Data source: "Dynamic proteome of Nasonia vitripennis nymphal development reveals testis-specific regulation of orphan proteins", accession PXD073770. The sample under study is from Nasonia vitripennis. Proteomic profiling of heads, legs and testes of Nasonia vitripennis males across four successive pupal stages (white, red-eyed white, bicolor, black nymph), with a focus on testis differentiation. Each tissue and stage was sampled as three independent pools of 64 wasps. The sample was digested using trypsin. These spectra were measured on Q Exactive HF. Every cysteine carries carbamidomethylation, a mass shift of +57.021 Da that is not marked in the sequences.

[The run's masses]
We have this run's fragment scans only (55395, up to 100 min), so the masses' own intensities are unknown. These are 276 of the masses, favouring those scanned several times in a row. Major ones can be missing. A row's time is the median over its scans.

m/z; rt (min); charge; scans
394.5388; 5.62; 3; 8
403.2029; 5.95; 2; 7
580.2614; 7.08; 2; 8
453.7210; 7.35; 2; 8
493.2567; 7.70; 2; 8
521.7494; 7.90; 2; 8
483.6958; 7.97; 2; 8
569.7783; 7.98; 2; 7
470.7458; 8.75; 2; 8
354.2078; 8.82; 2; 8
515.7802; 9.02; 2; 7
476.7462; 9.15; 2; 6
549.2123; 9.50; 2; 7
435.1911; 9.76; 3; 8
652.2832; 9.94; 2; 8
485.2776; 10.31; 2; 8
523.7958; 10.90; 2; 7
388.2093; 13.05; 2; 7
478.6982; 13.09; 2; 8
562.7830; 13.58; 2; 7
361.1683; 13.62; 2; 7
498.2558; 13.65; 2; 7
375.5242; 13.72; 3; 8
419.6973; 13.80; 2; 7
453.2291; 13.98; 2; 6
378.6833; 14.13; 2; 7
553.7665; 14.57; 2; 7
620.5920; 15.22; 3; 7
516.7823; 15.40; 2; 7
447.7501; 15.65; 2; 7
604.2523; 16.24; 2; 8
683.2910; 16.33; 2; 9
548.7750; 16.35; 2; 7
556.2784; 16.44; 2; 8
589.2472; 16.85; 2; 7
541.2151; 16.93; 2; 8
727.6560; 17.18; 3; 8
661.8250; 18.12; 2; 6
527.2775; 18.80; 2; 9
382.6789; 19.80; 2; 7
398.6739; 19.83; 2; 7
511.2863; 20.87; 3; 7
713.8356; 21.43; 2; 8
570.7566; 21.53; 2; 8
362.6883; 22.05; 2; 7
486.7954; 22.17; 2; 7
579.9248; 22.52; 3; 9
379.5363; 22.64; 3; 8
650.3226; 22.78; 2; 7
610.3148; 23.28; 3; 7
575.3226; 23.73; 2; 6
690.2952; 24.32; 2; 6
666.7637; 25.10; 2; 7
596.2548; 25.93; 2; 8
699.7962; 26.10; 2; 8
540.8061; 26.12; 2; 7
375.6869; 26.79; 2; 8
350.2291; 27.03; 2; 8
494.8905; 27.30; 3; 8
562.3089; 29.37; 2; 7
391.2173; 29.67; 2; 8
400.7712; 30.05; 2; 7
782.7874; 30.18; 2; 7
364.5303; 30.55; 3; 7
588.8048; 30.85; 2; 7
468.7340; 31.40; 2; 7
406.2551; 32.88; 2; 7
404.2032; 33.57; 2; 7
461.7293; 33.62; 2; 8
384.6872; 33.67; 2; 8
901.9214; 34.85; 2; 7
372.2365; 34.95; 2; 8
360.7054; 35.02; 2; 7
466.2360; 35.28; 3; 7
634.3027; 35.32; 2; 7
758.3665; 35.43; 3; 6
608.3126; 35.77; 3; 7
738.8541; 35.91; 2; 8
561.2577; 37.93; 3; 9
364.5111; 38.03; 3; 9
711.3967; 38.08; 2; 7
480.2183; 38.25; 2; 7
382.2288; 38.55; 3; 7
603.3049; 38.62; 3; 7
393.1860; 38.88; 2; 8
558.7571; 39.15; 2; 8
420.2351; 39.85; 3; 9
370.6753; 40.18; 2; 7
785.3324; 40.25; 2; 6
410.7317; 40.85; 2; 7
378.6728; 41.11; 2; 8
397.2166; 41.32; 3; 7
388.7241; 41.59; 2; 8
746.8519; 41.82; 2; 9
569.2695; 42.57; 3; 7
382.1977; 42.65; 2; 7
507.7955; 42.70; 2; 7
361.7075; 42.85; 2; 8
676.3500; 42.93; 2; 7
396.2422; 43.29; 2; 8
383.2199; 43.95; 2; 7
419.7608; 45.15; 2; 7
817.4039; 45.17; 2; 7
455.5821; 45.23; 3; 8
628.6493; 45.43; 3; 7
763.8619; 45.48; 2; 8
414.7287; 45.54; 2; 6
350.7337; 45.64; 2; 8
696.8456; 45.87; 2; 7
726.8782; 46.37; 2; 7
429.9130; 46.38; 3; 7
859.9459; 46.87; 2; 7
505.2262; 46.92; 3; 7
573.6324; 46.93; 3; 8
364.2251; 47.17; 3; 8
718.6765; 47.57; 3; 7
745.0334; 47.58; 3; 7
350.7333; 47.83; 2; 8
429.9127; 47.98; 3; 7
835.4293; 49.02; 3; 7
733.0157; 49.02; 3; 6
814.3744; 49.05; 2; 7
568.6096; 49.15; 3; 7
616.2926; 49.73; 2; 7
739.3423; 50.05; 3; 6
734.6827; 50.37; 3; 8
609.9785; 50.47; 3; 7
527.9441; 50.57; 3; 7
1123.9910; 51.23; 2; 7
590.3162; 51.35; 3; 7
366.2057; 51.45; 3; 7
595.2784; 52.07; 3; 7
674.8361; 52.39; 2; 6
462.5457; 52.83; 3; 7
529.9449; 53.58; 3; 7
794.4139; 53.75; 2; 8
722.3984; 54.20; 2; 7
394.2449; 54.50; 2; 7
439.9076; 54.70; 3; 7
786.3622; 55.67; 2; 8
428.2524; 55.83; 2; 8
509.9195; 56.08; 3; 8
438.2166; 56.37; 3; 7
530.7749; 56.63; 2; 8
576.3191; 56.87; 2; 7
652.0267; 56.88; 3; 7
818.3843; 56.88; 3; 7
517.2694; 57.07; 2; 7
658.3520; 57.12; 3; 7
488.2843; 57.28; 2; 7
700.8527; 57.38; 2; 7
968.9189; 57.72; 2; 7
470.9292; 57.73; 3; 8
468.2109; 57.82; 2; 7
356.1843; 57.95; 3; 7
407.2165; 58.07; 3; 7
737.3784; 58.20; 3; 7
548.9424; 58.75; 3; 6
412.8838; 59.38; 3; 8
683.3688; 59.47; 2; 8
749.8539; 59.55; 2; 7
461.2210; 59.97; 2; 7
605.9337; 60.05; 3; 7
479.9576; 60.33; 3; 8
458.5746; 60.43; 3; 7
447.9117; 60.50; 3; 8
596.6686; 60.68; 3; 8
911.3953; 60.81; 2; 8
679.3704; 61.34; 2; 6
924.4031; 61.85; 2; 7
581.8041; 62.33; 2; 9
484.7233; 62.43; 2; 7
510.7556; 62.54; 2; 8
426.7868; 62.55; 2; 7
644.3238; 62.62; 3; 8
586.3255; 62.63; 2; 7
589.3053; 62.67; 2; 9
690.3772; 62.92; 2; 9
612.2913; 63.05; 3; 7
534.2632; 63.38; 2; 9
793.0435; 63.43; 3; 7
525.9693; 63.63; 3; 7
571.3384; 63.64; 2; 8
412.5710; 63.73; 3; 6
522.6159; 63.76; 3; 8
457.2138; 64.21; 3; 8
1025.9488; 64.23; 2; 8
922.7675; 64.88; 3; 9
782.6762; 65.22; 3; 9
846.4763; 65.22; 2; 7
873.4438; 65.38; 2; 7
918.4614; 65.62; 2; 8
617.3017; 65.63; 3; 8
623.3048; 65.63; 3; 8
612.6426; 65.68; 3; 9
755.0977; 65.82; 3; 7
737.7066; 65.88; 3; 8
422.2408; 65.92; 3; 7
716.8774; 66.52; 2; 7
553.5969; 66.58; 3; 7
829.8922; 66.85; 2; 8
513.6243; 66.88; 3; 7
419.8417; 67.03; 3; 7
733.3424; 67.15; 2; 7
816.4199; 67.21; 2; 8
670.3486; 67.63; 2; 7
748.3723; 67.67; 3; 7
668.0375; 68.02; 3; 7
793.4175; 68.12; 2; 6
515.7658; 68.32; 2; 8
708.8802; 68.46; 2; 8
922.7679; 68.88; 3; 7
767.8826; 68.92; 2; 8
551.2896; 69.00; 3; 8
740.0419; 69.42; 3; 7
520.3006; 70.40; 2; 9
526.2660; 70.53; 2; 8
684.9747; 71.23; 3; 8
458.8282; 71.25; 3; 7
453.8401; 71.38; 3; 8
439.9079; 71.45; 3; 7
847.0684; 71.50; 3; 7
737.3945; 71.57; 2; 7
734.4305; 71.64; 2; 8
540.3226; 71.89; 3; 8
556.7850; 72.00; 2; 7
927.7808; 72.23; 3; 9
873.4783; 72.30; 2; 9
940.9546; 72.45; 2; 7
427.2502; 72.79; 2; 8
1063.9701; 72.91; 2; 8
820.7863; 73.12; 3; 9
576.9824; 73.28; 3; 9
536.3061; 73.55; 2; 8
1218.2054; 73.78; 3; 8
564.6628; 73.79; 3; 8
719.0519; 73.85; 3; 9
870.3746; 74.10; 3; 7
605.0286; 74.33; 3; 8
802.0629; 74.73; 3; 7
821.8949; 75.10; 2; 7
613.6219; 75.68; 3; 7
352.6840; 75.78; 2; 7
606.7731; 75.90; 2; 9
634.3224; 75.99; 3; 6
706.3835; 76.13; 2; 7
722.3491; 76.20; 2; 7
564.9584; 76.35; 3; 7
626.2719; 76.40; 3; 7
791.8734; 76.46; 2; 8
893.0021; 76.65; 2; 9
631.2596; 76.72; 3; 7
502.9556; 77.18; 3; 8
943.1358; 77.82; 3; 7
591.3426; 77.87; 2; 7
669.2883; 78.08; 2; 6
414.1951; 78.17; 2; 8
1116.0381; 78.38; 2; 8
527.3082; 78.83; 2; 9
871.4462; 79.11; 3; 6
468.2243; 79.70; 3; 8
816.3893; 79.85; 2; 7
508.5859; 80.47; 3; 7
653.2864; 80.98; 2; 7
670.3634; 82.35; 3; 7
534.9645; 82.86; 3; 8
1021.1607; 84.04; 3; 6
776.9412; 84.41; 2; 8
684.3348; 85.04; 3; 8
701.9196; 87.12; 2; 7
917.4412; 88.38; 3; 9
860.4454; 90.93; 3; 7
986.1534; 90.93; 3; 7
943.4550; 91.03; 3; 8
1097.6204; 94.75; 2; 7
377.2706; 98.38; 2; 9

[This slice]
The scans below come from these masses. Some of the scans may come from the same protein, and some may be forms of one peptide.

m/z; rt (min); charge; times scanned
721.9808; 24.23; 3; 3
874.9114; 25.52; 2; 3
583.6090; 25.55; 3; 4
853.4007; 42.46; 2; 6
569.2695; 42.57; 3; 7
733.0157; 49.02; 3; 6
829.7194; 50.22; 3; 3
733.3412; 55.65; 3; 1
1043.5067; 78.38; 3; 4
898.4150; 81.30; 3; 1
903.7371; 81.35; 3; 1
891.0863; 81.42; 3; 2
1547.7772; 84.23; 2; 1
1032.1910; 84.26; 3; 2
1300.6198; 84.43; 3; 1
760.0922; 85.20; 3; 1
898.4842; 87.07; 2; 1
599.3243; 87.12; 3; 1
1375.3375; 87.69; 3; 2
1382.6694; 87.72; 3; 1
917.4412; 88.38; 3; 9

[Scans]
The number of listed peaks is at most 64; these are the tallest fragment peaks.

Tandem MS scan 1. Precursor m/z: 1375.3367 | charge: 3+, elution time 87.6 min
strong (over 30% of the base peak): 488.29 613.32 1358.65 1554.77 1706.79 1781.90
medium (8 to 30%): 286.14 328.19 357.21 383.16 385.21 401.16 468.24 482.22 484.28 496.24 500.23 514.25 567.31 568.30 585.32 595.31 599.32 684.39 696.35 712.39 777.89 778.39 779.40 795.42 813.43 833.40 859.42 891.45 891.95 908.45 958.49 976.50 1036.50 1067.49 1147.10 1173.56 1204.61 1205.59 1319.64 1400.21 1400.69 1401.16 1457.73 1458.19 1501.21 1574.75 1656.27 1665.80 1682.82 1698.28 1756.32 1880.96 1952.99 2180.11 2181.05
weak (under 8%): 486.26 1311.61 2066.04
Sequence: VEVGDLVTYFSDYEVDLNNAVVQPVGQHQEYQPFPK (very high, 99%)
Fragment assignments: 488.29 y4; 779.40 y6 +YQ; 908.45 y7 +E; 1036.50 y8 +Q; 1173.56 y9 +H; 1358.65 y11 +GQ; 1457.73 y12 +V; 1554.77 y13 +P; 777.89 y13++; 1682.82 y14 +Q; 1781.90 y15 +V; 891.45 y15++; 1880.96 y16 +V; 2066.04 y18 +NA; 2180.11 y19 +N; 1147.10 y20++ +L; 1204.61 y21++ +D; 1400.21 y24++ +YEV; 1501.21 y26++ +SD; 1574.75 y27++ +F; 1656.27 y28++ +Y; 1706.79 y29++ +T; 1756.32 y30++ +V; 328.19 b3 +VEV; 385.21 b4 +G; 500.23 b5 +D; 613.32 b6 +L; 712.39 b7 +V; 813.43 b8 +T; 976.50 b9 +Y; 599.32 y5-NH3; 1665.80 y14-NH3; 833.40 y14-NH3++; 1698.28 y29-NH3++; 482.22 b5-H2O; 595.31 b6-H2O; 795.42 b8-H2O; 958.49 b9-H2O; 357.21 a4; 585.32 a6; 684.39 a7; 286.14 internal-EVG; 401.16 internal-EVGD; 778.39 y13++ iso1; 891.95 y15++ iso1

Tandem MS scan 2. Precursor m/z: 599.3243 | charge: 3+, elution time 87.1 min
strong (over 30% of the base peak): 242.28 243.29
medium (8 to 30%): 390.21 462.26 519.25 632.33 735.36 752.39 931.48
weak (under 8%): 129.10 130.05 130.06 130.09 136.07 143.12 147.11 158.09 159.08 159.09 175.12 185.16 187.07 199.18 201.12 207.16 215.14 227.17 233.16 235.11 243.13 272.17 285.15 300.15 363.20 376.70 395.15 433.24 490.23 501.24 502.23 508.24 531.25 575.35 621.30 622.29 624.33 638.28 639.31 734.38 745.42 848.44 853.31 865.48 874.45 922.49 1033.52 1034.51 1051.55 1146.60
Sequence: QPEGLNILGELIEGTGR (very high, 99%)
Fragment assignments: 175.12 y1 +R; 390.21 y4 +GTG; 519.25 y5 +E; 632.33 y6 +I; 745.42 y7 +L; 874.45 y8 +E; 931.48 y9 +G; 639.31 b6; 752.39 b7 +I; 865.48 b8 +L; 922.49 b9 +G; 1051.55 b10 +E; 158.09 y1-NH3; 501.24 y5-H2O; 502.23 y5-NH3; 395.15 b4-NH3; 508.24 b5-NH3; 621.30 b6-H2O; 622.29 b6-NH3; 734.38 b7-H2O; 735.36 b7-NH3; 848.44 b8-NH3; 1033.52 b10-H2O; 1034.51 b10-NH3; 1146.60 b11-H2O; 285.15 internal-GLN; 300.15 internal-EGL; 624.33 internal-PEGLNI

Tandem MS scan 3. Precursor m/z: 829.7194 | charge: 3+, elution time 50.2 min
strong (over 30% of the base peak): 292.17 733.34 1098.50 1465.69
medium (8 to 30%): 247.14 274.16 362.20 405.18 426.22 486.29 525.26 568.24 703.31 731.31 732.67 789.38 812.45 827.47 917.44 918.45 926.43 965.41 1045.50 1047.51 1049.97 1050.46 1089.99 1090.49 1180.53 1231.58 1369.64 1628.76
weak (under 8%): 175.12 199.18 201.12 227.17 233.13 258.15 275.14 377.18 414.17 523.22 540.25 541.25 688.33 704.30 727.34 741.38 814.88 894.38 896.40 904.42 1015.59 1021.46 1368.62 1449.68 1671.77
Sequence: KYPGSYYYPHWQQTYYSQK (very high, 99%)
Fragment assignments: 362.20 y3 +SQK; 525.26 y4 +Y; 688.33 y5 +Y; 789.38 y6 +T; 917.44 y7 +Q; 1045.50 y8 +Q; 1231.58 y9 +W; 1368.62 y10 +H; 1465.69 y11 +P; 733.34 y11++; 1628.76 y12 +Y; 814.88 y12++; 896.40 y13++ +Y; 1021.46 y15++ +SY; 1049.97 y16++ +G; 1098.50 y17++ +P; 732.67 y17+++; 292.17 b2 +KY; 258.15 y2-NH3; 1089.99 y17-NH3++; 274.16 b2-H2O; 275.14 b2-NH3; 405.18 internal-YPGS; 414.17 internal-SYY; 568.24 internal-PGSYY; 731.31 internal-PGSYYY; 1090.49 y17-NH3++ iso1

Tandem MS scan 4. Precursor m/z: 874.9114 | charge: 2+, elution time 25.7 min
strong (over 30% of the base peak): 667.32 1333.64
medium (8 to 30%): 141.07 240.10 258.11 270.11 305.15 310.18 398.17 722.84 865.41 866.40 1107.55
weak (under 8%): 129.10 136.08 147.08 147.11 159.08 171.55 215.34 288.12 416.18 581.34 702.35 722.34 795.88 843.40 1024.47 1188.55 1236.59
Sequence: GTEQPEGGKYQTYYK (very high, 99%)
Fragment assignments: 147.11 y1 +K; 310.18 y2 +Y; 702.35 y5 +QTY; 865.41 y6 +Y; 1107.55 y9 +GGK; 1236.59 y10 +E; 1333.64 y11 +P; 667.32 y11++; 795.88 y13++ +EQ; 159.08 b2 +GT; 288.12 b3 +E; 416.18 b4 +Q; 129.10 y1-H2O; 722.84 y12-NH3++; 141.07 b2-H2O; 270.11 b3-H2O; 398.17 b4-H2O; 866.40 parent-NH3++; 240.10 internal-EQ-H2O; 258.11 internal-EQ; 136.08 immonium Y

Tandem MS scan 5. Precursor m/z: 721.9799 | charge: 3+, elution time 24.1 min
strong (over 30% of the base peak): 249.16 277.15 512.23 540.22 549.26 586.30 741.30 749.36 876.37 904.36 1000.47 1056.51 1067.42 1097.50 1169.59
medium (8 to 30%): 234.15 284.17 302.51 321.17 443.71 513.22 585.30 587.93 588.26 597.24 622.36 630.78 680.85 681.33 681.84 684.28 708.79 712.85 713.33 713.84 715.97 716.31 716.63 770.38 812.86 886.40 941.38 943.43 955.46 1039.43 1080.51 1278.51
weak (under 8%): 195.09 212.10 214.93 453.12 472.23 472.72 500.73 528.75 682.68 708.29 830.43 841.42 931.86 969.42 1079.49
Sequence: (pyro)-QGAYHGSGYYPGGHYSQSHK (very high, 99%)
Fragment assignments: 284.17 y2 +HK; 586.30 y5 +SQS; 749.36 y6 +Y; 443.71 y7++ +H; 943.43 y8 +G; 472.23 y8++; 1000.47 y9 +G; 500.73 y9++; 1097.50 y10 +P; 549.26 y10++; 630.78 y11++ +Y; 812.86 y15++; 540.22 b5; 597.24 b6 +G; 684.28 b7 +S; 741.30 b8 +G; 904.36 b9 +Y; 1067.42 b10 +Y; 1278.51 b13 +PGG; 708.29 b14++ +H; 1079.49 y10-H2O; 1080.51 y10-NH3; 931.86 b18-H2O++; 212.10 a3; 512.23 a5; 876.37 a9; 1039.43 a10; 715.97 parent-H2O+++; 716.31 parent-NH3+++; 195.09 internal-HG; 708.79 b14++ iso1

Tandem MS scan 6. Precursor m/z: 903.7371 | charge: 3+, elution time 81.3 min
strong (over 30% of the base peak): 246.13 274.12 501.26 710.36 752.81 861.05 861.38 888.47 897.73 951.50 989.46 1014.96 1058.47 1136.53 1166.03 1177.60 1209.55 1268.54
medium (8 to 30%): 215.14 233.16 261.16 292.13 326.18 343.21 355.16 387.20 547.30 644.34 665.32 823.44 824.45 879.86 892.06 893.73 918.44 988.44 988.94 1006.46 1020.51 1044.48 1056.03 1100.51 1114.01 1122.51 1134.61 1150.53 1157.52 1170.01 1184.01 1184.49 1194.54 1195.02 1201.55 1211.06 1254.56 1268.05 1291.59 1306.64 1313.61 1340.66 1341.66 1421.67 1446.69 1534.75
Sequence: unassigned

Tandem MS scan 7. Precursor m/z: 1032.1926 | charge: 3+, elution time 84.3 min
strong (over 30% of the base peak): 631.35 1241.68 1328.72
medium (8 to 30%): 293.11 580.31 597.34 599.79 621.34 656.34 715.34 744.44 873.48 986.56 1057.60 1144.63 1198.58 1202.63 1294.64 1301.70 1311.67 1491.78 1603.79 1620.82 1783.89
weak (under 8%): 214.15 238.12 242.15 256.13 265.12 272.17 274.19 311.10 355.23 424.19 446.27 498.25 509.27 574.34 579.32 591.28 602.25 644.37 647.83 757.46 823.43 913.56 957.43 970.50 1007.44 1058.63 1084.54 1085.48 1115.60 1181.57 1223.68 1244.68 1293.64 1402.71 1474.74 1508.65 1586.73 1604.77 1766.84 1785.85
Sequence: QLLGNAPEFNNIYEYSPSALELGQTAVR (very high, 99%)
Fragment assignments: 274.19 y2 +VR; 446.27 y4 +TA; 574.34 y5 +Q; 631.35 y6 +G; 744.44 y7 +L; 873.48 y8 +E; 986.56 y9 +L; 1057.60 y10 +A; 1144.63 y11 +S; 1241.68 y12 +P; 621.34 y12++; 1328.72 y13 +S; 1491.78 y14 +Y; 1620.82 y15 +E; 1783.89 y16 +Y; 242.15 b2 +QL; 355.23 b3 +L; 597.34 b6 +GNA; 823.43 b8 +PE; 970.50 b9 +F; 1084.54 b10 +N; 1198.58 b11 +N; 1311.67 b12 +I; 1474.74 b13 +Y; 1603.79 b14 +E; 1766.84 b15 +Y; 1223.68 y12-H2O; 509.27 b5-NH3; 579.32 b6-H2O; 580.31 b6-NH3; 1181.57 b11-NH3; 1293.64 b12-H2O; 1294.64 b12-NH3; 1586.73 b14-NH3; 214.15 a2; 238.12 internal-PSA-H2O; 256.13 internal-PSA; 265.12 internal-YE-CO; 293.11 internal-YE; 498.25 internal-PSALE; 602.25 internal-PEFNN; 715.34 internal-PEFNNI

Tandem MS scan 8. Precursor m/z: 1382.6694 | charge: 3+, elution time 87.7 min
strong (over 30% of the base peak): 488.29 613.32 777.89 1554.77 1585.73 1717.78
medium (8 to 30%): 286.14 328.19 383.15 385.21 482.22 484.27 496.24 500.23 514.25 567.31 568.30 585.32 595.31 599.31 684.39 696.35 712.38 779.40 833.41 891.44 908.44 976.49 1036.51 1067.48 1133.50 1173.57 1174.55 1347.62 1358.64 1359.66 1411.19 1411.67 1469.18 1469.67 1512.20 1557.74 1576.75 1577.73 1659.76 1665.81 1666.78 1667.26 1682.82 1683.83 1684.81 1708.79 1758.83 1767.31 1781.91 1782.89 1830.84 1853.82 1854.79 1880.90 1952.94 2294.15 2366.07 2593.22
Against scan 1, this peptide measures about 22.00 Da heavier. The peaks in common include that scan's y8, y9, y11, y13, y13++, y14, y15 and y15++. Shifted by that mass, divided by the ion's charge: scan 1's y24++ to 1411.19, y26++ to 1512.20, y27++ to 1585.73, y28++ to 1667.26, y29++ to 1717.78.
Sequence: VEVGDLVTYFSDYEVDLNNAVVQPVGQHQEYQPFPK with a sodium ion in place of a proton (+21.982 Da) (unlocalised) (high, 90%)
Fragment assignments: 488.29 y4; 779.40 y6 +YQ; 908.44 y7 +E; 1036.51 y8 +Q; 1173.57 y9 +H; 1358.64 y11 +GQ; 1554.77 y13 +PV; 777.89 y13++; 1682.82 y14 +Q; 1781.91 y15 +V; 891.44 y15++; 1411.19 y24++; 1512.20 y26++ +SD; 1585.73 y27++ +F; 1667.26 y28++ +Y; 1717.78 y29++ +T; 1767.31 y30++ +V; 328.19 b3 +VEV; 385.21 b4 +G; 500.23 b5 +D; 613.32 b6 +L; 712.38 b7 +V; 976.49 b9 +TY; 1853.82 b16; 599.31 y5-NH3; 1665.81 y14-NH3; 833.41 y14-NH3++; 1576.75 y27-H2O++; 1708.79 y29-H2O++; 1758.83 y30-NH3++; 482.22 b5-H2O; 595.31 b6-H2O; 585.32 a6; 684.39 a7; 286.14 internal-EVG; 1683.83 y14 iso1

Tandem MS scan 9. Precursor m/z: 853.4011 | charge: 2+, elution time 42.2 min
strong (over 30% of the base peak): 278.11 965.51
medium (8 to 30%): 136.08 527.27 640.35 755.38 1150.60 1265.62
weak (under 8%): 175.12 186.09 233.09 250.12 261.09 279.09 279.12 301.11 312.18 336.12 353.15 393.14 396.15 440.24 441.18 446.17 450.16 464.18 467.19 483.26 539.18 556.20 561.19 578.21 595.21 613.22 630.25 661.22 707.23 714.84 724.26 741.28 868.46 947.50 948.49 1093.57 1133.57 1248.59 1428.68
Sequence: YNYDGQPIDISQHR (very high, 99%)
Fragment assignments: 175.12 y1 +R; 312.18 y2 +H; 440.24 y3 +Q; 527.27 y4 +S; 640.35 y5 +I; 755.38 y6 +D; 868.46 y7 +I; 965.51 y8 +P; 483.26 y8++; 1093.57 y9 +Q; 1150.60 y10 +G; 1265.62 y11 +D; 1428.68 y12 +Y; 714.84 y12++; 278.11 b2 +YN; 441.18 b3 +Y; 556.20 b4 +D; 613.22 b5 +G; 741.28 b6 +Q; 947.50 y8-H2O; 948.49 y8-NH3; 1133.57 y10-NH3; 1248.59 y11-NH3; 261.09 b2-NH3; 539.18 b4-NH3; 595.21 b5-H2O; 724.26 b6-NH3; 250.12 a2; 186.09 internal-GQ; 301.11 internal-DGQ; 336.12 internal-YDG; 393.14 internal-NYD; 450.16 internal-NYDG; 464.18 internal-YDGQ; 136.08 immonium Y

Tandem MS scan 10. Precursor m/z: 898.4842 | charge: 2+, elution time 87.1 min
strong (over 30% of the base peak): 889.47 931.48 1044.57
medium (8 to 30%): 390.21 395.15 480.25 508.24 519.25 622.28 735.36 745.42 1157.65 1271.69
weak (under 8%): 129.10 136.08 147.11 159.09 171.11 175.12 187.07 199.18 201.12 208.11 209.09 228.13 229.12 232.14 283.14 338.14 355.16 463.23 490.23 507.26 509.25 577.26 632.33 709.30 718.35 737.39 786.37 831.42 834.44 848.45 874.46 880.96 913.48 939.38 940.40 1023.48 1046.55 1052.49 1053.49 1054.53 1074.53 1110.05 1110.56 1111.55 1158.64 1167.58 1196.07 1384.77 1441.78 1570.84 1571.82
The same neutral mass as scan 2, in a different charge state and at about the same time. Shared peaks include scan 2's y1, y4, y5, y6, y7, y8 and y9.
Sequence: QPEGLNILGELIEGTGR (very high, 99%)
Fragment assignments: 175.12 y1 +R; 232.14 y2 +G; 390.21 y4 +GT; 519.25 y5 +E; 632.33 y6 +I; 745.42 y7 +L; 874.46 y8 +E; 931.48 y9 +G; 1044.57 y10 +L; 1157.65 y11 +I; 1271.69 y12 +N; 1384.77 y13 +L; 1441.78 y14 +G; 1570.84 y15 +E; 834.44 y16++ +P; 355.16 b3 +QPE; 913.48 y9-H2O; 208.11 b2-H2O; 209.09 b2-NH3; 338.14 b3-NH3; 395.15 b4-NH3; 507.26 b5-H2O; 508.24 b5-NH3; 622.28 b6-NH3; 735.36 b7-NH3; 848.45 b8-NH3; 889.47 parent-H2O++; 171.11 internal-GL; 187.07 internal-EG; 228.13 internal-LN

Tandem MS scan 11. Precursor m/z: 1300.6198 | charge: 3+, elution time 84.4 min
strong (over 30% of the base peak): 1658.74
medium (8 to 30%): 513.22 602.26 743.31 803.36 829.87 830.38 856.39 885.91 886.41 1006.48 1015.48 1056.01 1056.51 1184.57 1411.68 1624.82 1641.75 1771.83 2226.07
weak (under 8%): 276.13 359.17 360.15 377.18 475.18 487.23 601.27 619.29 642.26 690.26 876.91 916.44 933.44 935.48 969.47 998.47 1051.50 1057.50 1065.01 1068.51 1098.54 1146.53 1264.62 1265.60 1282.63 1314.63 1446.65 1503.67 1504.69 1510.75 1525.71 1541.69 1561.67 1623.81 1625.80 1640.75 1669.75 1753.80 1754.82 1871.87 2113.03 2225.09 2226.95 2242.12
Sequence: QFTQNPVDTIHGGYQTIEVIPDFDSQIITEGNWH (high, 90%)
Fragment assignments: 513.22 y4; 642.26 y5 +E; 743.31 y6 +T; 856.39 y7 +I; 969.47 y8 +I; 1184.57 y10 +SQ; 1446.65 y12 +FD; 1561.67 y13 +D; 1658.74 y14 +P; 829.87 y14++; 1771.83 y15 +I; 886.41 y15++; 2113.03 y18 +IEV; 276.13 b2 +QF; 377.18 b3 +T; 619.29 b5 +QN; 1015.48 b18++; 1065.01 b19++ +V; 2242.12 b20 +I; 1640.75 y14-H2O; 1641.75 y14-NH3; 1753.80 y15-H2O; 1754.82 y15-NH3; 1098.54 y19-H2O++; 359.17 b3-H2O; 360.15 b3-NH3; 487.23 b4-H2O; 601.27 b5-H2O; 602.26 b5-NH3; 1541.69 b14-NH3; 1669.75 b15-NH3; 885.91 b16-NH3++; 1006.48 b18-H2O++; 1056.01 b19-H2O++; 1056.51 b19-NH3++; 2225.09 b20-NH3; 475.18 internal-PDFD; 830.38 y14++ iso1; 2226.07 b20-NH3 iso1

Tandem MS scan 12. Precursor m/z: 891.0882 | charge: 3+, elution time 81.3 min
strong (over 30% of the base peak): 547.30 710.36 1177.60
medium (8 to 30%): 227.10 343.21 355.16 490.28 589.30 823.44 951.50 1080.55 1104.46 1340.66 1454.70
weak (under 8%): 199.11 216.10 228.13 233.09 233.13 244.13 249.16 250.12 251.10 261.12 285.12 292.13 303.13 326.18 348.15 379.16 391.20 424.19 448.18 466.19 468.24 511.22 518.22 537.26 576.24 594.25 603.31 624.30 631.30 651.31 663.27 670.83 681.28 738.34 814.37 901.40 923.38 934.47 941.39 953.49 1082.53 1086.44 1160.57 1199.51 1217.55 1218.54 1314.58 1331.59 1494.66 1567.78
Sequence: GAYSSQSPYYINYPEQLYGFPAR (very high, 99%)
Fragment assignments: 343.21 y3 +PAR; 490.28 y4 +F; 547.30 y5 +G; 710.36 y6 +Y; 823.44 y7 +L; 951.50 y8 +Q; 1080.55 y9 +E; 1177.60 y10 +P; 589.30 y10++; 1340.66 y11 +Y; 670.83 y11++; 1454.70 y12 +N; 1567.78 y13 +I; 292.13 b3 +GAY; 379.16 b4 +S; 466.19 b5 +S; 594.25 b6 +Q; 681.28 b7 +S; 941.39 b9 +PY; 1104.46 b10 +Y; 1217.55 b11 +I; 1331.59 b12 +N; 1494.66 b13 +Y; 326.18 y3-NH3; 934.47 y8-NH3; 1160.57 y10-NH3; 448.18 b5-H2O; 576.24 b6-H2O; 663.27 b7-H2O; 923.38 b9-H2O; 1086.44 b10-H2O; 199.11 internal-PE-CO; 216.10 internal-SQ; 227.10 internal-PE; 228.13 internal-IN; 233.09 internal-YS-H2O; 233.13 internal-PY-CO; 251.10 internal-YS; 261.12 internal-PY; 285.12 internal-SSQ-H2O; 303.13 internal-SSQ; 348.15 internal-SPY; 355.16 internal-PEQ; 391.20 internal-YIN; 424.19 internal-PYY; 468.24 internal-PEQL; 511.22 internal-SPYY; 631.30 internal-PEQLY; 651.31 internal-PYYIN; 814.37 internal-PYYINY

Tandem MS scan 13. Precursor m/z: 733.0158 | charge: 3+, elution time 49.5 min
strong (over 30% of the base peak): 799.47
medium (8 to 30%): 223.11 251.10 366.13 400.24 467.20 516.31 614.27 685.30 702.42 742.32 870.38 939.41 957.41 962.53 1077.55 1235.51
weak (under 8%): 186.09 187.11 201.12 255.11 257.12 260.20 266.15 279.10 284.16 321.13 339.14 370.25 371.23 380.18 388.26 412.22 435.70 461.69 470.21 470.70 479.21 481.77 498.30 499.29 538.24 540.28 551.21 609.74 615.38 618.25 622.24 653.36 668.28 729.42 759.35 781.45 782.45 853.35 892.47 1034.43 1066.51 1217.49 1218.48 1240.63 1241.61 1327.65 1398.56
Sequence: NSHQFAGQSYDYPSVQQLK (very high, 99%)
Fragment assignments: 260.20 y2 +LK; 388.26 y3 +Q; 516.31 y4 +Q; 615.38 y5 +V; 702.42 y6 +S; 799.47 y7 +P; 400.24 y7++; 962.53 y8 +Y; 481.77 y8++; 1077.55 y9 +D; 1240.63 y10 +Y; 1327.65 y11 +S; 339.14 b3 +NSH; 467.20 b4 +Q; 614.27 b5 +F; 685.30 b6 +A; 742.32 b7 +G; 870.38 b8 +Q; 435.70 b8++; 957.41 b9 +S; 479.21 b9++; 1235.51 b11 +YD; 618.25 b11++; 1398.56 b12 +Y; 370.25 y3-H2O; 371.23 y3-NH3; 498.30 y4-H2O; 499.29 y4-NH3; 781.45 y7-H2O; 782.45 y7-NH3; 321.13 b3-H2O; 668.28 b6-NH3; 853.35 b8-NH3; 939.41 b9-H2O; 470.21 b9-H2O++; 470.70 b9-NH3++; 1217.49 b11-H2O; 1218.48 b11-NH3; 609.74 b11-NH3++; 186.09 internal-GQ; 187.11 internal-SV; 223.11 internal-SY-CO; 251.10 internal-SY; 257.12 internal-QQ; 266.15 internal-PSV-H2O; 279.10 internal-YD; 284.16 internal-PSV; 366.13 internal-SYD; 412.22 internal-PSVQ; 540.28 internal-PSVQQ; 653.36 internal-PSVQQL

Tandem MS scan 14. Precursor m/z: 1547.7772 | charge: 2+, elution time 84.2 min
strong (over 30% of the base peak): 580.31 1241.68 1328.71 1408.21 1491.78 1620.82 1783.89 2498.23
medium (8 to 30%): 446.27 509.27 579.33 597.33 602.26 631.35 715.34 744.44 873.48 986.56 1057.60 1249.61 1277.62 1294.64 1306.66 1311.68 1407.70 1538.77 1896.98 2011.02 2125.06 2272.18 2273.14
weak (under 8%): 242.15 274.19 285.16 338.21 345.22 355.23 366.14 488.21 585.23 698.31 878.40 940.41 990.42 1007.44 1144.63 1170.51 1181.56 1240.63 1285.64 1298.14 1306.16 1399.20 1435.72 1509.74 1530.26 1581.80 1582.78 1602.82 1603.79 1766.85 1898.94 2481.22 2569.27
Same neutral mass as scan 7, at another charge and at about the same time. The peaks in common include scan 7's y9, y10, y11, y12, y13, y14, y15 and y16.
Sequence: QLLGNAPEFNNIYEYSPSALELGQTAVR (very high, 99%)
Fragment assignments: 274.19 y2 +VR; 345.22 y3 +A; 446.27 y4 +T; 631.35 y6 +GQ; 744.44 y7 +L; 873.48 y8 +E; 986.56 y9 +L; 1057.60 y10 +A; 1144.63 y11 +S; 1241.68 y12 +P; 1328.71 y13 +S; 1491.78 y14 +Y; 1620.82 y15 +E; 1783.89 y16 +Y; 1896.98 y17 +I; 2011.02 y18 +N; 2125.06 y19 +N; 2498.23 y22 +PEF; 1249.61 y22++; 2569.27 y23 +A; 242.15 b2 +QL; 355.23 b3 +L; 597.33 b6 +GNA; 1311.68 b12; 1766.85 b15 +YEY; 1602.82 y15-H2O; 2481.22 y22-NH3; 338.21 b3-NH3; 509.27 b5-NH3; 579.33 b6-H2O; 580.31 b6-NH3; 1181.56 b11-NH3; 1294.64 b12-NH3; 1538.77 parent-H2O++; 285.16 internal-LGN; 488.21 internal-PEFN; 602.26 internal-PEFNN; 715.34 internal-PEFNNI

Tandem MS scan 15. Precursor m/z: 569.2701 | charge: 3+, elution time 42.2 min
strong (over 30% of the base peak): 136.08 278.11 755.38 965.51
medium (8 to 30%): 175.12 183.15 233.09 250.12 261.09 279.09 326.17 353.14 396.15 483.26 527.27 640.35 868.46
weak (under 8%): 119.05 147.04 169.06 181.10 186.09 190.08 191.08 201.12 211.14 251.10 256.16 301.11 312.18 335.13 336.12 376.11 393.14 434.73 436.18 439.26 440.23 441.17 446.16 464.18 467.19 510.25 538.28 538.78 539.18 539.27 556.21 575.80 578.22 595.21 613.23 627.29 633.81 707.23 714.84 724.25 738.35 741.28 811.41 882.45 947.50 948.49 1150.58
Same neutral mass as scan 9, in a different charge state and at about the same time. Shared peaks include scan 9's y4, y5, y6, y7, y8, y8++, y10 and y12++.
Sequence: YNYDGQPIDISQHR (very high, 99%)
Fragment assignments: 175.12 y1 +R; 312.18 y2 +H; 440.23 y3 +Q; 527.27 y4 +S; 640.35 y5 +I; 755.38 y6 +D; 868.46 y7 +I; 434.73 y7++; 965.51 y8 +P; 483.26 y8++; 1150.58 y10 +GQ; 575.80 y10++; 714.84 y12++ +YD; 278.11 b2 +YN; 441.17 b3 +Y; 556.21 b4 +D; 613.23 b5 +G; 741.28 b6 +Q; 510.25 y4-NH3; 738.35 y6-NH3; 947.50 y8-H2O; 948.49 y8-NH3; 538.28 y9-H2O++; 538.78 y9-NH3++; 261.09 b2-NH3; 539.18 b4-NH3; 595.21 b5-H2O; 724.25 b6-NH3; 250.12 a2; 183.15 internal-PI-CO; 186.09 internal-GQ; 201.12 internal-IS; 211.14 internal-PI; 301.11 internal-DGQ; 326.17 internal-PID; 336.12 internal-YDG; 393.14 internal-NYD; 439.26 internal-PIDI; 464.18 internal-YDGQ; 136.08 immonium Y

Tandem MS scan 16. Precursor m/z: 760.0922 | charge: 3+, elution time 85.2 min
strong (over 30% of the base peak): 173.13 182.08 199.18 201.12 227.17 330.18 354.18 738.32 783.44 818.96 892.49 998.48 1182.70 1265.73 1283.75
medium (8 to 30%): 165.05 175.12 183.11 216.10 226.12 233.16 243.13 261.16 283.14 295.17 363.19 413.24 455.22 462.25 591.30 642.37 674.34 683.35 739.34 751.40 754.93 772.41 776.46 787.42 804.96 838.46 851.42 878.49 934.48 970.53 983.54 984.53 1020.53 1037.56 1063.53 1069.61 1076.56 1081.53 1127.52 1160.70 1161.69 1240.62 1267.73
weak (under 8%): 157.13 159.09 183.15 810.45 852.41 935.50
Sequence: ILDAIHLGHVITPQGAFLSLY (very high, 99%)
Fragment assignments: 182.08 y1 +Y; 295.17 y2 +L; 227.17 b2 +IL; 413.24 b4 +DA; 776.46 b7 +IHL; 970.53 b9 +GH; 1069.61 b10 +V; 1182.70 b11 +I; 1283.75 b12 +T; 642.37 b12++; 754.93 b14++ +PQ; 783.44 b15++ +G; 818.96 b16++ +A; 892.49 b17++ +F; 1265.73 b12-H2O; 810.45 b16-NH3++; 983.54 b19-H2O++; 199.18 a2; 173.13 internal-LS-CO; 183.11 internal-LS-H2O; 201.12 internal-LS; 226.12 internal-PQ; 233.16 internal-FL-CO; 261.16 internal-FL; 283.14 internal-PQG; 354.18 internal-PQGA

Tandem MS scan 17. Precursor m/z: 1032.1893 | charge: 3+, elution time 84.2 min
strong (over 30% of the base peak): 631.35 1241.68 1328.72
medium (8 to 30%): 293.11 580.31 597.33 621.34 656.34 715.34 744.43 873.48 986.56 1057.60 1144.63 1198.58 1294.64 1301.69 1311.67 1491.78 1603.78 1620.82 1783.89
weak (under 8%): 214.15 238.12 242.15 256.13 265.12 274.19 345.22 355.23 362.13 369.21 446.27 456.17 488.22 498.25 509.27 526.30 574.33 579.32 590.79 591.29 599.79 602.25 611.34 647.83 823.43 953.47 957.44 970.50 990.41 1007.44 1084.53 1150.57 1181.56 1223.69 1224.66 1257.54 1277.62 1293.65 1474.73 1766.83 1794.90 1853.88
The same neutral mass as scan 14, at another charge and at about the same time. Shared peaks include that scan's y9, y10, y11, y12, y13, y14, y15 and y16.
Sequence: QLLGNAPEFNNIYEYSPSALELGQTAVR (very high, 99%)
Fragment assignments: 274.19 y2 +VR; 345.22 y3 +A; 446.27 y4 +T; 574.33 y5 +Q; 631.35 y6 +G; 744.43 y7 +L; 873.48 y8 +E; 986.56 y9 +L; 1057.60 y10 +A; 1144.63 y11 +S; 1241.68 y12 +P; 621.34 y12++; 1328.72 y13 +S; 1491.78 y14 +Y; 1620.82 y15 +E; 1783.89 y16 +Y; 242.15 b2 +QL; 355.23 b3 +L; 526.30 b5 +GN; 597.33 b6 +A; 823.43 b8 +PE; 970.50 b9 +F; 1084.53 b10 +N; 1198.58 b11 +N; 1311.67 b12 +I; 1474.73 b13 +Y; 1603.78 b14 +E; 1766.83 b15 +Y; 1853.88 b16 +S; 1224.66 y12-NH3; 656.34 y13-NH3++; 509.27 b5-NH3; 579.32 b6-H2O; 580.31 b6-NH3; 953.47 b9-NH3; 1181.56 b11-NH3; 1293.65 b12-H2O; 1294.64 b12-NH3; 214.15 a2; 238.12 internal-PSA-H2O; 256.13 internal-PSA; 265.12 internal-YE-CO; 293.11 internal-YE; 369.21 internal-PSAL; 456.17 internal-YEY; 498.25 internal-PSALE; 602.25 internal-PEFNN; 715.34 internal-PEFNNI

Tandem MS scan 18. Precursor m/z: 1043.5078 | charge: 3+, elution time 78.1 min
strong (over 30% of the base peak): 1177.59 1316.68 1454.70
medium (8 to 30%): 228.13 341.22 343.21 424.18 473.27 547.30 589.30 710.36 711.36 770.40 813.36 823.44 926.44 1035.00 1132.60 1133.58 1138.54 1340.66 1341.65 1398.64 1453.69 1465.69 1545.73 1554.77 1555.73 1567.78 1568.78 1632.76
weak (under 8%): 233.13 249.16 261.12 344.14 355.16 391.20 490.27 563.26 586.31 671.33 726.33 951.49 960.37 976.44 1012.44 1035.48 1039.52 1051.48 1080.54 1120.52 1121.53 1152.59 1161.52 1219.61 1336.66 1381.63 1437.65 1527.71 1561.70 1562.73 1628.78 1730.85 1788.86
Compared with scan 12, the neutral mass is about 457.26 Da heavier. Shared peaks include that scan's y7, y8, y9, y10, y10++, y11, y12 and y13. Shifted by that mass: scan 12's b7 to 1138.54 (b11 here), b9 to 1398.64 (b13 here), b10 to 1561.70 (b14 here), b12 to 1788.86 (b16 here).
Sequence: ESIKGAYSSQSPYYINYPEQLYGFPAR (very high, 99%)
Fragment assignments: 343.21 y3 +PAR; 490.27 y4 +F; 547.30 y5 +G; 710.36 y6 +Y; 823.44 y7 +L; 951.49 y8 +Q; 1080.54 y9 +E; 1177.59 y10 +P; 589.30 y10++; 1340.66 y11 +Y; 1454.70 y12 +N; 1567.78 y13 +I; 1730.85 y14 +Y; 1039.52 y17++ +SPY; 586.31 b6; 1138.54 b11; 1398.64 b13 +PY; 1561.70 b14 +Y; 1788.86 b16 +IN; 976.44 b17++ +Y; 1120.52 b11-H2O; 1121.53 b11-NH3; 1381.63 b13-NH3; 228.13 internal-IN; 233.13 internal-PY-CO; 261.12 internal-PY; 355.16 internal-PEQ; 391.20 internal-YIN; 424.18 internal-PYY; 1568.78 y13 iso1

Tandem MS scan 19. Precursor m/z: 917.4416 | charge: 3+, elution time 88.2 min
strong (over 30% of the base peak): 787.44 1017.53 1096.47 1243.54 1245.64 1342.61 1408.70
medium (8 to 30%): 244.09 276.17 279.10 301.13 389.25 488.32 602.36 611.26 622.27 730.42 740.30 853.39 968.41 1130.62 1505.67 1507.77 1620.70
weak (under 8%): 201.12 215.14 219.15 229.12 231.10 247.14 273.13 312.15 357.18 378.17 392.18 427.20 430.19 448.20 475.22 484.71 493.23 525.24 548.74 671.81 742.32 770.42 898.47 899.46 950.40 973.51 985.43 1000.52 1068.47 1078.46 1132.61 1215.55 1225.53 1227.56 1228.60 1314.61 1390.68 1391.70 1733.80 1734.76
Sequence: HYFYELDQFVYDITEGQNVITR (very high, 99%)
Fragment assignments: 276.17 y2 +TR; 389.25 y3 +I; 488.32 y4 +V; 602.36 y5 +N; 730.42 y6 +Q; 787.44 y7 +G; 1017.53 y9 +TE; 1130.62 y10 +I; 1245.64 y11 +D; 1408.70 y12 +Y; 1507.77 y13 +V; 301.13 b2 +HY; 448.20 b3 +F; 611.26 b4 +Y; 740.30 b5 +E; 853.39 b6 +L; 427.20 b6++; 968.41 b7 +D; 484.71 b7++; 1096.47 b8 +Q; 548.74 b8++; 1243.54 b9 +F; 622.27 b9++; 1342.61 b10 +V; 671.81 b10++; 1505.67 b11 +Y; 1620.70 b12 +D; 770.42 y7-NH3; 898.47 y8-H2O; 899.46 y8-NH3; 1390.68 y12-H2O; 430.19 b3-H2O; 950.40 b7-H2O; 1078.46 b8-H2O; 1225.53 b9-H2O; 273.13 a2; 1068.47 a8; 1215.55 a9; 1314.61 a10; 201.12 internal-LD-CO; 215.14 internal-IT; 219.15 internal-FV-CO; 229.12 internal-LD; 231.10 internal-TE; 244.09 internal-DQ; 247.14 internal-FV; 279.10 internal-YD; 357.18 internal-LDQ; 378.17 internal-VYD; 392.18 internal-YDI; 493.23 internal-YDIT; 525.24 internal-FVYD; 1391.70 y12-H2O iso1

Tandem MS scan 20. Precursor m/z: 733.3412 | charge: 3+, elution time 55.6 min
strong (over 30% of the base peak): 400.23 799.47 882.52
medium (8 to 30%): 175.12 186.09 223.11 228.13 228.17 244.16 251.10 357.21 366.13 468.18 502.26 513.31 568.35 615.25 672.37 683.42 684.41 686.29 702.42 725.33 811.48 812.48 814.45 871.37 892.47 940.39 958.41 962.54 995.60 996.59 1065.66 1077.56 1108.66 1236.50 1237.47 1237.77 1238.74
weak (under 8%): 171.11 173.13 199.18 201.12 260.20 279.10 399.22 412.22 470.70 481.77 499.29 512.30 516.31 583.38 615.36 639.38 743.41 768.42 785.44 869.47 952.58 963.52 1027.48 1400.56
Compared with scan 13, this peptide measures about 0.98 Da heavier. Shared peaks include that scan's y2, y4, y6, y7, y7++, y8, y8++ and y9. Moved by the same mass: scan 13's b4 to 468.18, b5 to 615.25, b6 to 686.29, b8 to 871.37, b9 to 958.41.
Sequence: N(deam)SHQFAGQSYDYPSVQQLK (high, 85%); alternatively NSHQ(deam)FAGQSYDYPSVQQLK (very low, 10%)
Fragment assignments under the best match: 260.20 y2 +LK; 516.31 y4 +QQ; 702.42 y6 +SV; 799.47 y7 +P; 400.23 y7++; 962.54 y8 +Y; 481.77 y8++; 1077.56 y9 +D; 468.18 b4; 615.25 b5 +F; 686.29 b6 +A; 871.37 b8 +GQ; 958.41 b9 +S; 1236.50 b11 +YD; 499.29 y4-NH3; 684.41 y6-H2O; 940.39 b9-H2O; 470.70 b9-H2O++; 186.09 internal-GQ; 223.11 internal-SY-CO; 228.13 internal-VQ; 251.10 internal-SY; 279.10 internal-YD; 366.13 internal-SYD; 412.22 internal-PSVQ

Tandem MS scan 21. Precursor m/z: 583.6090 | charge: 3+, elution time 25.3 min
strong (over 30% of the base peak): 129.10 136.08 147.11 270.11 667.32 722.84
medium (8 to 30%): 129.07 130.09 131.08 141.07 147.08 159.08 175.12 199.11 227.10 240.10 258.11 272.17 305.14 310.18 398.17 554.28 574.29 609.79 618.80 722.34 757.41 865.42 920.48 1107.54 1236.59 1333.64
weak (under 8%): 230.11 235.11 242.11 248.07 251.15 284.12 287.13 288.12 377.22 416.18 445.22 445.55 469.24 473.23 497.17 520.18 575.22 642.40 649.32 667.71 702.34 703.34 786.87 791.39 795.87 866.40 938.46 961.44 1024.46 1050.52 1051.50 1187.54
The same neutral mass as scan 4, in a different charge state and at about the same time. Shared peaks include that scan's y2, y5, y6, y9, y10, y11, y11++ and y13++.
Sequence: GTEQPEGGKYQTYYK (very high, 99%)
Fragment assignments: 147.11 y1 +K; 310.18 y2 +Y; 473.23 y3 +Y; 574.29 y4 +T; 702.34 y5 +Q; 865.42 y6 +Y; 1050.52 y8 +GK; 1107.54 y9 +G; 554.28 y9++; 1236.59 y10 +E; 618.80 y10++; 1333.64 y11 +P; 667.32 y11++; 795.87 y13++ +EQ; 159.08 b2 +GT; 288.12 b3 +E; 416.18 b4 +Q; 129.10 y1-H2O; 130.09 y1-NH3; 147.08 y2-NH3++; 609.79 y10-H2O++; 722.34 y12-H2O++; 722.84 y12-NH3++; 786.87 y13-H2O++; 141.07 b2-H2O; 270.11 b3-H2O; 398.17 b4-H2O; 866.40 b9-H2O; 131.08 a2; 199.11 internal-PE-CO; 227.10 internal-PE; 230.11 internal-QT; 240.10 internal-EQ-H2O; 258.11 internal-EQ; 284.12 internal-PEG; 469.24 internal-PEGGK; 136.08 immonium Y

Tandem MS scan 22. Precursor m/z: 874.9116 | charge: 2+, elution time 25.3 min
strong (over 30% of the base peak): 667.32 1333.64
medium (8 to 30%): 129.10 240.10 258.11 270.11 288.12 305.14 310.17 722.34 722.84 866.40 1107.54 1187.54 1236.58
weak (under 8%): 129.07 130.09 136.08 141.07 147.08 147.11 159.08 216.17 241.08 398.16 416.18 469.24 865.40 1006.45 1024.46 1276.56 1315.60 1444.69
The same precursor as scan 4 and at about the same time. Recurring here: scan 4's b4, y1, y2, y6, y9, y10, y11 and y11++.
Sequence: GTEQPEGGKYQTYYK (very high, 99%)
Fragment assignments: 147.11 y1 +K; 310.17 y2 +Y; 865.40 y6; 1107.54 y9 +GGK; 1236.58 y10 +E; 1333.64 y11 +P; 667.32 y11++; 159.08 b2 +GT; 288.12 b3 +E; 416.18 b4 +Q; 129.10 y1-H2O; 130.09 y1-NH3; 722.34 y12-H2O++; 722.84 y12-NH3++; 141.07 b2-H2O; 270.11 b3-H2O; 398.16 b4-H2O; 866.40 parent-NH3++; 240.10 internal-EQ-H2O; 258.11 internal-EQ; 136.08 immonium Y

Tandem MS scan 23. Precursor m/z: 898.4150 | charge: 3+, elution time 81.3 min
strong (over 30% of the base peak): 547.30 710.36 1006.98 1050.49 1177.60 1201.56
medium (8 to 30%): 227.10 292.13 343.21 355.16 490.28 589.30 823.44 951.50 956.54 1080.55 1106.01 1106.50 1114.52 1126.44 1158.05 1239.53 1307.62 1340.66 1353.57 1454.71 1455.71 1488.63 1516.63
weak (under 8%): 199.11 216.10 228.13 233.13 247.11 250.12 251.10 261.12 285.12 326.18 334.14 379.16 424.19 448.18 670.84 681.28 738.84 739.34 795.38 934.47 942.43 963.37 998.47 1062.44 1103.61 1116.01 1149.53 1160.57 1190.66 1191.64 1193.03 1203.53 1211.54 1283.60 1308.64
Sequence: unassigned

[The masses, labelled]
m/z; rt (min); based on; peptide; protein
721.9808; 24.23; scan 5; (pyro)-QGAYHGSGYYPGGHYSQSHK; Uncharacterized protein (A0A7M7G0T6)
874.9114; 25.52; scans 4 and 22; GTEQPEGGKYQTYYK; Uncharacterized protein (A0A7M7G0T6)
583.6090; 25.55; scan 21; GTEQPEGGKYQTYYK; Uncharacterized protein (A0A7M7G0T6)
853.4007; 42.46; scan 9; YNYDGQPIDISQHR; Uncharacterized protein (A0A7M7G0T6)
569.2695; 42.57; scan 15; YNYDGQPIDISQHR; Uncharacterized protein (A0A7M7G0T6)
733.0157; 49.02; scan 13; NSHQFAGQSYDYPSVQQLK; Uncharacterized protein (A0A7M7G0T6)
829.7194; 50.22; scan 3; KYPGSYYYPHWQQTYYSQK; Uncharacterized protein (A0A7M7G0T6)
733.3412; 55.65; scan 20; N(deam)SHQFAGQSYDYPSVQQLK (site uncertain); Uncharacterized protein (A0A7M7G0T6)
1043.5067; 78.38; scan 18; ESIKGAYSSQSPYYINYPEQLYGFPAR; Uncharacterized protein (A0A7M7G0T6)
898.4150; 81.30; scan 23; unknown; -
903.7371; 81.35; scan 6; unknown; -
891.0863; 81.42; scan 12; GAYSSQSPYYINYPEQLYGFPAR; Uncharacterized protein (A0A7M7G0T6)
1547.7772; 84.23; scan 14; QLLGNAPEFNNIYEYSPSALELGQTAVR; Uncharacterized protein (A0A7M7G0T6)
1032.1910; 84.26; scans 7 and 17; QLLGNAPEFNNIYEYSPSALELGQTAVR; Uncharacterized protein (A0A7M7G0T6)
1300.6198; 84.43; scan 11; QFTQNPVDTIHGGYQTIEVIPDFDSQIITEGNWH; Uncharacterized protein (A0A7M7G0T6)
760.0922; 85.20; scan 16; ILDAIHLGHVITPQGAFLSLY; Uncharacterized protein (A0A7M7G0T6)
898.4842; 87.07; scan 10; QPEGLNILGELIEGTGR; Uncharacterized protein (A0A7M7G0T6)
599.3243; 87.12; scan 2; QPEGLNILGELIEGTGR; Uncharacterized protein (A0A7M7G0T6)
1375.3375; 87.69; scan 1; VEVGDLVTYFSDYEVDLNNAVVQPVGQHQEYQPFPK; Uncharacterized protein (A0A7M7G0T6)
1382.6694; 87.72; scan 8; VEVGDLVTYFSDYEVDLNNAVVQPVGQHQEYQPFPK and a sodium ion in place of a proton (+21.982 Da), position not fixed by the fragments; Uncharacterized protein (A0A7M7G0T6)
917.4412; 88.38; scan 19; HYFYELDQFVYDITEGQNVITR; Uncharacterized protein (A0A7M7G0T6)

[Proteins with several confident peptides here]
- Scans 1, 2, 3, 4, 5, 7, 8, 9, 10, 11, 12, 13, 14, 15, 16, 17, 18, 19, 20, 21 and 22: 13 peptides of Uncharacterized protein (A0A7M7G0T6). These scans cover residues 344-381, 397-424, 464-499, 537-618, 674-707, 714-732 and 778-812 of its 877 residues.